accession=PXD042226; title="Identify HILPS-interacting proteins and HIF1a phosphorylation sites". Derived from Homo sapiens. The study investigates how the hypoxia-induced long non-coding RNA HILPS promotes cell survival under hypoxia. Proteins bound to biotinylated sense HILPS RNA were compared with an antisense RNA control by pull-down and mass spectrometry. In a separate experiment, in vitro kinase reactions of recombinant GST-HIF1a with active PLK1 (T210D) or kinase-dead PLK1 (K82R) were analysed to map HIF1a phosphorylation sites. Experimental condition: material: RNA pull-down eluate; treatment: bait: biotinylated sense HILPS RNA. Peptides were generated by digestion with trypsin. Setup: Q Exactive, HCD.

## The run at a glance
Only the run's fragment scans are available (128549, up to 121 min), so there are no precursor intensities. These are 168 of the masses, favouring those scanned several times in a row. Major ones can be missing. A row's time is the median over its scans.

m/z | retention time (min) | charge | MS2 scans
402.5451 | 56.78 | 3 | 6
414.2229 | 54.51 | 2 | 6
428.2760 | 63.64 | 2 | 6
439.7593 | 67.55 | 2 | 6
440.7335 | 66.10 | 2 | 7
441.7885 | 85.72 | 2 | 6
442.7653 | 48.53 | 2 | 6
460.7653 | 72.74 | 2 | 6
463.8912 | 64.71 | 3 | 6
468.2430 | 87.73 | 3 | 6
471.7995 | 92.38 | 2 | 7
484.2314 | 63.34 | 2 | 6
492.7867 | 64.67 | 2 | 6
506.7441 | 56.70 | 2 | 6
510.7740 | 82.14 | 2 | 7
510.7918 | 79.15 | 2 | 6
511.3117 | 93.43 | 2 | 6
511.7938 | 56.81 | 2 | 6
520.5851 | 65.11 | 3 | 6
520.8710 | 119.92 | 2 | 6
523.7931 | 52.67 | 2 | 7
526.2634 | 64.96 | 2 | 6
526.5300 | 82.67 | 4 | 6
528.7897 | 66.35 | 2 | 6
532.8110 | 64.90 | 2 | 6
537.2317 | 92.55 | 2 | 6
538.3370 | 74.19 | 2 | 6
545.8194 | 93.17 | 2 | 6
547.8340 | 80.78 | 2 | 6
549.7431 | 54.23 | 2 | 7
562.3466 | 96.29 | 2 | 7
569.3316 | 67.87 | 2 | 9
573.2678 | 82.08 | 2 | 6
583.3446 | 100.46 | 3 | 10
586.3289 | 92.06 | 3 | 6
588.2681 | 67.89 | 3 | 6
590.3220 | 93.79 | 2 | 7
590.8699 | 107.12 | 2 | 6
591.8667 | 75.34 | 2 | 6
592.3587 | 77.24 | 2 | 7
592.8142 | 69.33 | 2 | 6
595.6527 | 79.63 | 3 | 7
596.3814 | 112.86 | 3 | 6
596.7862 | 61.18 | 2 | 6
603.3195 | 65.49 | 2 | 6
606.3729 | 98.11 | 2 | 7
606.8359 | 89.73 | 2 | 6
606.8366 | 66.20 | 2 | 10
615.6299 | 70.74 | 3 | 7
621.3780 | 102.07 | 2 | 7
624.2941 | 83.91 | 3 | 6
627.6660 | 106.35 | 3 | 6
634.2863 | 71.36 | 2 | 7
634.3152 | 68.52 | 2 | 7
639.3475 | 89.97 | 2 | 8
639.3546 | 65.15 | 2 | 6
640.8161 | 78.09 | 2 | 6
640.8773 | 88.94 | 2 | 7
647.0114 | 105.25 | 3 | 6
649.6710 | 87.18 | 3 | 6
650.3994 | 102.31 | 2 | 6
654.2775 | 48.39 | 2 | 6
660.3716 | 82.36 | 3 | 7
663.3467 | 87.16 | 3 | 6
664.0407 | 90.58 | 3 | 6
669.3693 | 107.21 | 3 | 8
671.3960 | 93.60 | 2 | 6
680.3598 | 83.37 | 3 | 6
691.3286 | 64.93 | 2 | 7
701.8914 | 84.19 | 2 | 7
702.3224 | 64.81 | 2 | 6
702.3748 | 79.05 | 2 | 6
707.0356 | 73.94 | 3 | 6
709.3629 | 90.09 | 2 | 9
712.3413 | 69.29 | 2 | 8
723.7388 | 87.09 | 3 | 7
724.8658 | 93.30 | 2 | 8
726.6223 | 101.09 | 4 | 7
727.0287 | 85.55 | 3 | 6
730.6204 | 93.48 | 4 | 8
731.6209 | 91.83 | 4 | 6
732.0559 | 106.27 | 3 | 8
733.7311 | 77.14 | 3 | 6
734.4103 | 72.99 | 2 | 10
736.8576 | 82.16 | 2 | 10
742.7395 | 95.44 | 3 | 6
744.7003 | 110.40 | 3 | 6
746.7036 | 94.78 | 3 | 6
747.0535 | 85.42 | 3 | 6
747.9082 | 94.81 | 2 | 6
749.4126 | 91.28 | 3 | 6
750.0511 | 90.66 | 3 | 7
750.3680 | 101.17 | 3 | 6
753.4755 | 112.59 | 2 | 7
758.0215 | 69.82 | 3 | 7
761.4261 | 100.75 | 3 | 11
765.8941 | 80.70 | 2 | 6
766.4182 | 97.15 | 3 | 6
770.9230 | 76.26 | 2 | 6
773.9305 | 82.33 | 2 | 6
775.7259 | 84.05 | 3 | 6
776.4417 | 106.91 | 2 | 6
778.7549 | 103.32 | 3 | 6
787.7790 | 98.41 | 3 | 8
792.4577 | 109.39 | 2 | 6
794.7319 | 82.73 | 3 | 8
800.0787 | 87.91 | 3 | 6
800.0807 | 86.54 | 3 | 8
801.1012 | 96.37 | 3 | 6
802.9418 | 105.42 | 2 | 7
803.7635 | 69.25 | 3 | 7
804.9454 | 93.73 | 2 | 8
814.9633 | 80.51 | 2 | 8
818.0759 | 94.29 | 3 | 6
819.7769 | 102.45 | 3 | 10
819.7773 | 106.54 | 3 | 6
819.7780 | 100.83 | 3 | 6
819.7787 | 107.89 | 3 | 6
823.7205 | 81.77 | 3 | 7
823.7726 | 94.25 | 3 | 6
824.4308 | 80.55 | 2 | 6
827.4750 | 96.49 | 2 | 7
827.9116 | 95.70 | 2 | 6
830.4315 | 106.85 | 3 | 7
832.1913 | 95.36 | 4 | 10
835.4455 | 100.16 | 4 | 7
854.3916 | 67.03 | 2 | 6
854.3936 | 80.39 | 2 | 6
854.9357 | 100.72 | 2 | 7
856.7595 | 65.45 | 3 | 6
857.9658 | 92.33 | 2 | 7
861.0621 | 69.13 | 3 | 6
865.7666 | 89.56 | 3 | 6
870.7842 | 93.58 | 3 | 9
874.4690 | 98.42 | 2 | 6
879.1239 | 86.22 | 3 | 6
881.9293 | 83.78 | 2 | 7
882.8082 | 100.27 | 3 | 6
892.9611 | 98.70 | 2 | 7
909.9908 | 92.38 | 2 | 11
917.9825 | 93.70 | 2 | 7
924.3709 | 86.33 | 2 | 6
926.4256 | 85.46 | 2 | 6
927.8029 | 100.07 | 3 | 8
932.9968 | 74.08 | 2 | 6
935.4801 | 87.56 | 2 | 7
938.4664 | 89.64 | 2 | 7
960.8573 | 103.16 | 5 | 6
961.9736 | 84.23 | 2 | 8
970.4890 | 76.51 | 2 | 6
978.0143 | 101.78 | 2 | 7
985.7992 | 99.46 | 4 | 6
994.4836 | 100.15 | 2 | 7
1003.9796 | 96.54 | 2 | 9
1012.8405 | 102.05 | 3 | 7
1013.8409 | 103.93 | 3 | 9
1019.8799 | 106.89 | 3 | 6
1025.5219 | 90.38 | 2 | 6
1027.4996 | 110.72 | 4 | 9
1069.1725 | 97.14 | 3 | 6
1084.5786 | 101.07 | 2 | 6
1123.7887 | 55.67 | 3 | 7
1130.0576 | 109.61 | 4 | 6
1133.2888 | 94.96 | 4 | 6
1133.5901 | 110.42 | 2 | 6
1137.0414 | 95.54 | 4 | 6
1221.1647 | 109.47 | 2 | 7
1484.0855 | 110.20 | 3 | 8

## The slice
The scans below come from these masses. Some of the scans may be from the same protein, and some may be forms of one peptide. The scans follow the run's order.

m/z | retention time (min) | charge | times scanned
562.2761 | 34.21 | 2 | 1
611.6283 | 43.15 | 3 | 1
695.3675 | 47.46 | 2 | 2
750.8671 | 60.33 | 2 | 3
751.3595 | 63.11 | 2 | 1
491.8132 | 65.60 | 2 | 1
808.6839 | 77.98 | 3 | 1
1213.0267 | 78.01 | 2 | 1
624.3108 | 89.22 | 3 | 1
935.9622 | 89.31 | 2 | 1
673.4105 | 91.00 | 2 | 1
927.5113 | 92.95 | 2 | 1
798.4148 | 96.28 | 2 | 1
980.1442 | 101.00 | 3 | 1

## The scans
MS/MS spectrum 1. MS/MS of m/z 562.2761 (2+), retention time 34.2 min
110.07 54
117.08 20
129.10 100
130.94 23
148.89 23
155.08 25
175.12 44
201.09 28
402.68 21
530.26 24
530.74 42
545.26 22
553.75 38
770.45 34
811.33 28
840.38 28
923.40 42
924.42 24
Likeliest peptide: KADETNTTSR via the M+1 peak
Certainty: moderate
Protein: MAP7 domain-containing protein 3 (MAP7D3, Q8IWC1), if the peptide is right
Labelled peaks:
- 175.12: y(1)
- 545.26: b(5)
- 923.40: y(8)

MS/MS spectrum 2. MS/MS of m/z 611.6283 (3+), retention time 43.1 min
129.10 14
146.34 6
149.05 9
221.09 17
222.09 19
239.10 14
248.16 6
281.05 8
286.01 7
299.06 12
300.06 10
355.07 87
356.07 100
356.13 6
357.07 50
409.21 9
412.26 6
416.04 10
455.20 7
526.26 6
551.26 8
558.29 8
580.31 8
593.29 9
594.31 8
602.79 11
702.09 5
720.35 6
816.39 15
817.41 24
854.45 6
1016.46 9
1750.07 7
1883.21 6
Likeliest peptide: RSELSQDAEPAGSQETK
Certainty: high
Protein: U3 small nucleolar RNA-associated protein 14 homolog A (UTP14A, Q9BVJ6)
Labelled peaks:
- 129.10: y(1)-H2O
- 248.16: y(2)
- 409.21: y(8)++
- 720.35: y(7)
- 816.39: b(7)
- 817.41: y(8)
- 1016.46: b(9)

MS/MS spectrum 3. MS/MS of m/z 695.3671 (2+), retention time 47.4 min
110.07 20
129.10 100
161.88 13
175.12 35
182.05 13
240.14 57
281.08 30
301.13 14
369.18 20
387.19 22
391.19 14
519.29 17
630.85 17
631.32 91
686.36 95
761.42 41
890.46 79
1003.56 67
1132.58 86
Likeliest peptide: EKEIEELKSER
Certainty: very high
Protein: Male-specific lethal 1 homolog (MSL1, Q68DK7)
Labelled peaks:
- 175.12: y(1)
- 240.14: b(2)-H2O
- 369.18: b(3)-H2O
- 387.19: b(3)
- 391.19: y(3)
- 519.29: y(4)
- 630.85: y(10)++
- 686.36: precursor-H2O++
- 761.42: y(6)
- 890.46: y(7)
- 1003.56: y(8)
- 1132.58: y(9)

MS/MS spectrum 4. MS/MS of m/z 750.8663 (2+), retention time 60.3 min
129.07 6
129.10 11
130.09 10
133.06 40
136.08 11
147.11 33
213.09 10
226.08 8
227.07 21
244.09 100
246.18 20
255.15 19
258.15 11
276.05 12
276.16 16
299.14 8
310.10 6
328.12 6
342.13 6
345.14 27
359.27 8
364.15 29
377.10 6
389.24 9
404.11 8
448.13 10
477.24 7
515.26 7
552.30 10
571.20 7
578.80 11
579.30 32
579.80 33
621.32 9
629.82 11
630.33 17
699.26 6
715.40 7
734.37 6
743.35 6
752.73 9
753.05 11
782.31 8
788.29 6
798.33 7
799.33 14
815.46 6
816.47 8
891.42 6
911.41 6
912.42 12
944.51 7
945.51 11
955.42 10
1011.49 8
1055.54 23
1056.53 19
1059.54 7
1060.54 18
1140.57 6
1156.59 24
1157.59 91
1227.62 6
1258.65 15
Likeliest peptide: DQTPDENDQVIVK
Certainty: very high
Protein: Insulin-like growth factor 2 mRNA-binding protein 1 (IGF2BP1, Q9NZI8)
Labelled peaks:
- 129.10: y(1)-H2O
- 130.09: y(1)-NH3
- 147.11: y(1)
- 226.08: b(2)-H2O
- 227.07: b(2)-NH3
- 244.09: b(2)
- 246.18: y(2)
- 328.12: b(3)-NH3
- 342.13: int PDE
- 345.14: b(3)
- 359.27: y(3)
- 571.20: int PDEND
- 578.80: y(10)++
- 699.26: int PDENDQ
- 815.46: y(7)
- 944.51: y(8)
- 1059.54: y(9)
- 1156.59: y(10)

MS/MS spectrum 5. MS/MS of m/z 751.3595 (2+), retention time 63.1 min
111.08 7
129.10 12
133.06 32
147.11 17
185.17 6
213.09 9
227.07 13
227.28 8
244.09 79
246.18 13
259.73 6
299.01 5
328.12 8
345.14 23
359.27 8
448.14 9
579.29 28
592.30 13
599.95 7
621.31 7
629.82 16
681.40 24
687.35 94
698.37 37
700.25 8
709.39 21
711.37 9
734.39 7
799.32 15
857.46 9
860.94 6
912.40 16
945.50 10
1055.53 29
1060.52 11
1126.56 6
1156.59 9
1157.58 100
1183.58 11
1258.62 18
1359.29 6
Compared with scan 4, this peptide measures about 0.99 Da heavier. The peaks in common include scan 4's b(2), b(3), y(1), y(2) and y(3). Shifted by that mass, divided by the ion's charge: scan 4's y(8) to 945.50, y(9) to 1060.52, y(10) to 1157.58, y(10)++ to 579.29.
Likeliest peptide: DQTPDENDQ[Deamidated]VIVK
Certainty: low
Also possible: DQTPDEN[Deamidated]DQVIVK (low)
Same sequence; the site is what is uncertain.
Protein: Insulin-like growth factor 2 mRNA-binding protein 1 (IGF2BP1, Q9NZI8)
Labelled peaks for the leading candidate:
- 129.10: y(1)-H2O
- 147.11: y(1)
- 213.09: int PD
- 227.07: b(2)-NH3
- 244.09: b(2)
- 246.18: y(2)
- 328.12: b(3)-NH3
- 345.14: b(3)
- 359.27: y(3)
- 579.29: y(10)++
- 621.31: y(11)-NH3++
- 629.82: y(11)++
- 945.50: y(8)
- 1060.52: y(9)
- 1157.58: y(10)
- 1258.62: y(11)

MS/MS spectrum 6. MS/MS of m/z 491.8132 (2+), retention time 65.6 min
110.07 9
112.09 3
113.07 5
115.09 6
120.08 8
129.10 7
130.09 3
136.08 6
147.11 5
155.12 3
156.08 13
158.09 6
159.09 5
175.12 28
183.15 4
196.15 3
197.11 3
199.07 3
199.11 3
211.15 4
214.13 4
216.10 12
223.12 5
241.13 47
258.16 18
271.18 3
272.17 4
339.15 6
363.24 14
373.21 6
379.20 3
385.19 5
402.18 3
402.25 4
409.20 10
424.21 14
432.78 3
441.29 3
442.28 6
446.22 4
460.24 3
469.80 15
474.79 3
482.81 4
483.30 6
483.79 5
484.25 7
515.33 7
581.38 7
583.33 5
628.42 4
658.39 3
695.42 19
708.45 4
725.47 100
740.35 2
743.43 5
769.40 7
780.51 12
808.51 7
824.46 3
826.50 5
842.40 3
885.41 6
Likeliest peptide: TRPLLNIR
Certainty: very high
Protein: Polycomb complex protein BMI-1 (BMI1, P35226)
Labelled peaks:
- 112.09: Imm-R-NH3
- 158.09: y(1)-NH3
- 175.12: y(1)
- 183.15: int PL-CO
- 211.15: int PL
- 241.13: b(2)-NH3
- 258.16: b(2)
- 271.18: y(2)-NH3
- 363.24: y(6)++
- 402.25: y(3)
- 432.78: y(7)-NH3++
- 441.29: y(7)++
- 482.81: precursor-H2O++
- 483.30: precursor-NH3++
- 515.33: y(4)
- 581.38: b(5)
- 628.42: y(5)
- 695.42: b(6)
- 708.45: y(6)-NH3
- 725.47: y(6)
- 780.51: a(7)
- 808.51: b(7)

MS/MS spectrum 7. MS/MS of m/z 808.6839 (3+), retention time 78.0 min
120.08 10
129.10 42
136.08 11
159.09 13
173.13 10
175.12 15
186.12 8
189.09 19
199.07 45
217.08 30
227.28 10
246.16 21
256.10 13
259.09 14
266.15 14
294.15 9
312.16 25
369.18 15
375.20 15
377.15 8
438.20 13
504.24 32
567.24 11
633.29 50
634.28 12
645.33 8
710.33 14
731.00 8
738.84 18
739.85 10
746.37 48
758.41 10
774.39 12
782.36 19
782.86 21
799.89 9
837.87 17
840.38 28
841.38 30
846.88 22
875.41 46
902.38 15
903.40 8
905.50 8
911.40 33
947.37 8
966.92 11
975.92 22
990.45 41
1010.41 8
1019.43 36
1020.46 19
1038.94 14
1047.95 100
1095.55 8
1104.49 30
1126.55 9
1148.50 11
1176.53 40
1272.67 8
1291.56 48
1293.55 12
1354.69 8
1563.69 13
Likeliest peptide: ESLGSEEESGKDWDELEEEAR
Certainty: very high
Protein: FACT complex subunit SPT16 (SUPT16H, Q9Y5B9)
Labelled peaks:
- 159.09: Imm-W
- 175.12: y(1)
- 186.12: int GK
- 189.09: a(2)
- 199.07: b(2)-H2O
- 217.08: b(2)
- 246.16: y(2)
- 259.09: int EE
- 312.16: b(3)-H2O
- 369.18: b(4)-H2O
- 375.20: y(3)
- 504.24: y(4)
- 633.29: y(5)
- 710.33: y(11)++
- 738.84: y(12)++
- 746.37: y(6)
- 782.36: y(13)++
- 782.86: y(13)++ isotope
- 837.87: y(14)-H2O++
- 846.88: y(14)++
- 875.41: y(7)
- 902.38: y(15)-H2O++
- 911.40: y(15)++
- 966.92: y(16)-H2O++
- 975.92: y(16)++
- 990.45: y(8)
- 1019.43: y(17)++
- 1038.94: y(18)-H2O++
- 1047.95: y(18)++
- 1104.49: y(19)++
- 1176.53: y(9)
- 1291.56: y(10)
- 1563.69: y(13)

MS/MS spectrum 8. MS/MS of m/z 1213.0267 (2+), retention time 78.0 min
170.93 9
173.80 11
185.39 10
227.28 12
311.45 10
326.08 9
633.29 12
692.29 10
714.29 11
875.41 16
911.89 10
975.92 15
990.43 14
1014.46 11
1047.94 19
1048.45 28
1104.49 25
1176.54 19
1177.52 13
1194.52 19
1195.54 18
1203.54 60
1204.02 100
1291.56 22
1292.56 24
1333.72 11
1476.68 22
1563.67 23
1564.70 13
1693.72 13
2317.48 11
Likeliest peptide: ESLGSEEESGKDWDELEEEAR via the M+1 peak
Certainty: very high
Protein: FACT complex subunit SPT16 (SUPT16H, Q9Y5B9)
Labelled peaks:
- 633.29: y(5)
- 714.29: b(7)-H2O
- 875.41: y(7)
- 975.92: y(16)++
- 990.43: y(8)
- 1047.94: y(18)++
- 1048.45: y(18)++ isotope
- 1104.49: y(19)++
- 1176.54: y(9)
- 1203.54: precursor-H2O++
- 1204.02: precursor-NH3++
- 1291.56: y(10)
- 1292.56: y(10) isotope
- 1476.68: y(12)
- 1563.67: y(13)

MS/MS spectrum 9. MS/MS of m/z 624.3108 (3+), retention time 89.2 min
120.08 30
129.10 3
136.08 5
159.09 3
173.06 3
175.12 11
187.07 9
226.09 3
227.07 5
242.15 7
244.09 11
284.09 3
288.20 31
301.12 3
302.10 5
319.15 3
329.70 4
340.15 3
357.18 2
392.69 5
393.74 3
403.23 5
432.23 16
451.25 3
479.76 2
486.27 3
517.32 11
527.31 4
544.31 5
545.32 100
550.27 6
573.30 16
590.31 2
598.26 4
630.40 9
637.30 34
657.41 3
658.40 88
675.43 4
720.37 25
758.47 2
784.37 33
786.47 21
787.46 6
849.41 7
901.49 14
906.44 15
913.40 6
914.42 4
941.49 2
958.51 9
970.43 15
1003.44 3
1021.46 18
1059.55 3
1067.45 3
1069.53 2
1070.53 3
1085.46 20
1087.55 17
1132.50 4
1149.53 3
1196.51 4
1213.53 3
Likeliest peptide: unknown

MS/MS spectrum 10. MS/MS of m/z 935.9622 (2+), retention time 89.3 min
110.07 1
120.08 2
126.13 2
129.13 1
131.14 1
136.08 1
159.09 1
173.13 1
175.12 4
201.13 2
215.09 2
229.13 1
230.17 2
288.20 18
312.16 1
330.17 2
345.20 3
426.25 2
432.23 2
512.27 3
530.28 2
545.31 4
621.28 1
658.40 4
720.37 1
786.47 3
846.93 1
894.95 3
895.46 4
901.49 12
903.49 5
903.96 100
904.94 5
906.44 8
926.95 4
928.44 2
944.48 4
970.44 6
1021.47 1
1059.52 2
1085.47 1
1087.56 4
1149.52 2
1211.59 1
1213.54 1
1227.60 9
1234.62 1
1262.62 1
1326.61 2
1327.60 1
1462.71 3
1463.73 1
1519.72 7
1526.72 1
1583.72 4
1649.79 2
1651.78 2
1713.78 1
Likeliest peptide: unassigned

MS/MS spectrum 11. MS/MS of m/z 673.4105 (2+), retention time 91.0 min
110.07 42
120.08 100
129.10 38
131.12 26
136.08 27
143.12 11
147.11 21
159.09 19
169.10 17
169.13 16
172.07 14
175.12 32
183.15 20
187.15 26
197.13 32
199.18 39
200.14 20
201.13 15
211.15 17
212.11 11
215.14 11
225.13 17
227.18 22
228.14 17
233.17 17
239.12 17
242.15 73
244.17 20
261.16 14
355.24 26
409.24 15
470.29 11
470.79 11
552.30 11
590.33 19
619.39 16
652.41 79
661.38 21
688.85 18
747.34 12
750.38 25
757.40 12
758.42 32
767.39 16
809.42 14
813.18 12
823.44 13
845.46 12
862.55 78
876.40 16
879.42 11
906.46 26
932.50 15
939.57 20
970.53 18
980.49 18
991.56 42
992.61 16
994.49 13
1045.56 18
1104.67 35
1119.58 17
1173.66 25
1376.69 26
Likeliest peptide: IQLEPLPPLTPK
Certainty: very high
Protein: Terminal uridylyltransferase 7 (TUT7, Q5VYS8)
Labelled peaks:
- 129.10: y(1)-H2O
- 147.11: y(1)
- 225.13: b(2)-NH3
- 242.15: b(2)
- 244.17: y(2)
- 355.24: b(3)
- 409.24: int PPLT
- 619.39: int PLPPLT
- 652.41: y(6)
- 862.55: y(8)
- 1104.67: y(10)

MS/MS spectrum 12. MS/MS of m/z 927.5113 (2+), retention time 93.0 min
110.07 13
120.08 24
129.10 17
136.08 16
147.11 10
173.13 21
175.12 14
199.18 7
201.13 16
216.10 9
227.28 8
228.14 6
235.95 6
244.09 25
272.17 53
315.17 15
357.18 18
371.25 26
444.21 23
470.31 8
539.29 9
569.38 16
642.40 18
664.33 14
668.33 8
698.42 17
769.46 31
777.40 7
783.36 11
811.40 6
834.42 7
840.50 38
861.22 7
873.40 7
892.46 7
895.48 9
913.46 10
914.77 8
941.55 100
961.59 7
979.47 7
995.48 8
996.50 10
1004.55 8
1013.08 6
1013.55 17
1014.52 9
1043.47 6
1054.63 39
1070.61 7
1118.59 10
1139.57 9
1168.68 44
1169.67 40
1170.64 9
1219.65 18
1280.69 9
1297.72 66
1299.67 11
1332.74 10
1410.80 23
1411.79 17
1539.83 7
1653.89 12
Likeliest peptide: TVNELQ[Deamidated]NLTAAEVVVPR
Certainty: moderate
Also possible: TVNELQN[Deamidated]LTAAEVVVPR (very low)
Same sequence; the site is what is uncertain.
Protein: Insulin-like growth factor 2 mRNA-binding protein 1 (IGF2BP1, Q9NZI8)
Labelled peaks for the leading candidate:
- 173.13: a(2)
- 175.12: y(1)
- 201.13: b(2)
- 216.10: int NE-CO
- 228.14: int NL
- 244.09: int NE
- 272.17: y(2)
- 315.17: b(3)
- 357.18: int NEL
- 371.25: y(3)
- 444.21: b(4)
- 470.31: y(4)
- 539.29: b(5)-H2O
- 569.38: y(5)
- 668.33: b(6)-H2O
- 698.42: y(6)
- 769.46: y(7)
- 783.36: b(7)-NH3
- 840.50: y(8)
- 895.48: b(8)-H2O
- 913.46: b(8)
- 941.55: y(9)
- 996.50: b(9)-H2O
- 1014.52: b(9)
- 1054.63: y(10)
- 1139.57: b(11)-NH3
- 1168.68: y(11)
- 1280.69: y(12)-NH3
- 1297.72: y(12)
- 1410.80: y(13)
- 1539.83: y(14)
- 1653.89: y(15)

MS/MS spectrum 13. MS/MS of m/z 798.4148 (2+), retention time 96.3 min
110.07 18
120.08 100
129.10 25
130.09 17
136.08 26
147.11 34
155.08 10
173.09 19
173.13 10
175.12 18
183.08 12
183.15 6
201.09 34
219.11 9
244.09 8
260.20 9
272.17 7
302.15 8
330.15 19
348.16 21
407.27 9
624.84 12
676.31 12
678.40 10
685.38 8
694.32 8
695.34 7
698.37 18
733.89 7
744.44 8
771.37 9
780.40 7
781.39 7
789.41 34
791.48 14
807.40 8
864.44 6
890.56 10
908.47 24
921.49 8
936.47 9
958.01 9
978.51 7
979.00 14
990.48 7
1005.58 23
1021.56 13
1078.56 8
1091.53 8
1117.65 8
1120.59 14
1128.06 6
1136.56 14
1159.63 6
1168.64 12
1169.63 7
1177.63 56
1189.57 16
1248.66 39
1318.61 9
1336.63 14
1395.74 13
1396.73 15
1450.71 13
Likeliest peptide: EAFAGDDVIRDFLK
Certainty: very high
Protein: U3 small nucleolar RNA-associated protein 14 homolog A (UTP14A, Q9BVJ6) (or a close relative)
Labelled peaks:
- 120.08: Imm-F
- 129.10: y(1)-H2O
- 130.09: y(1)-NH3
- 147.11: y(1)
- 173.09: a(2)
- 183.08: b(2)-H2O
- 201.09: b(2)
- 219.11: int AF
- 244.09: int AGD
- 260.20: y(2)
- 330.15: b(3)-H2O
- 348.16: b(3)
- 407.27: y(3)
- 624.84: y(11)++
- 678.40: y(5)
- 698.37: y(12)++
- 733.89: y(13)++
- 789.41: precursor-H2O++
- 791.48: y(6)
- 890.56: y(7)
- 1005.58: y(8)
- 1120.59: y(9)
- 1159.63: y(10)-H2O
- 1177.63: y(10)
- 1189.57: b(11)
- 1248.66: y(11)
- 1318.61: b(12)-H2O
- 1336.63: b(12)
- 1395.74: y(12)
- 1396.73: y(12) isotope

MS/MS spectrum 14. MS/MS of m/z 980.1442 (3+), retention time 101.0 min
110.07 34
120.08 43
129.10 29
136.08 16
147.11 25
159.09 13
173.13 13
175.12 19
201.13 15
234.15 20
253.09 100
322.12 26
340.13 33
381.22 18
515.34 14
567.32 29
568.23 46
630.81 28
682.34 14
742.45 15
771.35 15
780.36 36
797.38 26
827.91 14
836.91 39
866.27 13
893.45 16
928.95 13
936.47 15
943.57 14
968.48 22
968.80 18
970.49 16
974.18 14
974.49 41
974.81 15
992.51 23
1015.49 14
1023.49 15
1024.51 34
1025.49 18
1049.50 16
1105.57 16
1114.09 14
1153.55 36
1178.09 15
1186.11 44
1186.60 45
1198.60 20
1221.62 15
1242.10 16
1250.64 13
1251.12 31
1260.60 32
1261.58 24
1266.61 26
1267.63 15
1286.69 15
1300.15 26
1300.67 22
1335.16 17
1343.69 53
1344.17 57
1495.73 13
Likeliest peptide: DHSVEPLRDPNPSDLLENLDDSVFSK
Certainty: very high
Protein: Male-specific lethal 1 homolog (MSL1, Q68DK7)
Labelled peaks:
- 110.07: Imm-H
- 120.08: Imm-F
- 129.10: y(1)-H2O
- 147.11: y(1)
- 234.15: y(2)
- 253.09: b(2)
- 322.12: b(3)-H2O
- 340.13: b(3)
- 381.22: y(3)
- 567.32: y(5)
- 568.23: b(5)
- 630.81: b(11)++
- 682.34: y(6)
- 771.35: b(14)-H2O++
- 780.36: b(14)++
- 797.38: y(7)
- 827.91: b(15)-H2O++
- 836.91: b(15)++
- 893.45: b(16)++
- 936.47: y(17)-H2O++
- 1024.51: y(9)
- 1049.50: b(9)
- 1153.55: y(10)
- 1186.11: y(21)++
- 1242.10: y(22)-NH3++
- 1250.64: y(22)++
- 1260.60: b(11)
- 1266.61: y(11)
- 1300.15: y(23)++
- 1335.16: y(24)-NH3++
- 1343.69: y(24)++

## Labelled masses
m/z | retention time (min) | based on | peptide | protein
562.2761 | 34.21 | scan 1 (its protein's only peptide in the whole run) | KADETNTTSR via the M+1 peak (uncertain) | MAP7D3, if the peptide is right (rests on one peptide)
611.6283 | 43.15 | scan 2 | RSELSQDAEPAGSQETK | UTP14A
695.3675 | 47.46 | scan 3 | EKEIEELKSER | MSL1
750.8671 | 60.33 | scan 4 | DQTPDENDQVIVK | IGF2BP1
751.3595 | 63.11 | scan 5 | DQTPDENDQ[Deamidated]VIVK (site uncertain) | IGF2BP1
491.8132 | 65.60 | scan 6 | TRPLLNIR | BMI1
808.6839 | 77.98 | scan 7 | ESLGSEEESGKDWDELEEEAR | SUPT16H
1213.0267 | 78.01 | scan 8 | ESLGSEEESGKDWDELEEEAR via the M+1 peak | SUPT16H
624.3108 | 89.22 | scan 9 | not assigned | -
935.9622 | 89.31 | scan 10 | not assigned | -
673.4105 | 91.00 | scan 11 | IQLEPLPPLTPK | TUT7
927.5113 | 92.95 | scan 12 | TVNELQ[Deamidated]NLTAAEVVVPR (site uncertain) | IGF2BP1
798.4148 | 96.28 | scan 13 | EAFAGDDVIRDFLK | UTP14A (or a close relative)
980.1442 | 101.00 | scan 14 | DHSVEPLRDPNPSDLLENLDDSVFSK | MSL1

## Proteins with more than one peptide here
- Scans 2 and 13: 2 peptides of U3 small nucleolar RNA-associated protein 14 homolog A (UTP14A, Q9BVJ6). These scans cover residues 433-449 and 597-610 of its 771 residues. 1 of the peptides could also come from a close relative.
- Scans 3 and 14: 2 peptides of Male-specific lethal 1 homolog (MSL1, Q68DK7). These scans cover residues 244-254 and 480-505 of its 614 residues.
- Scans 4, 5 and 12: 2 peptides of Insulin-like growth factor 2 mRNA-binding protein 1 (IGF2BP1, Q9NZI8). These scans cover residues 509-538 of its 577 residues.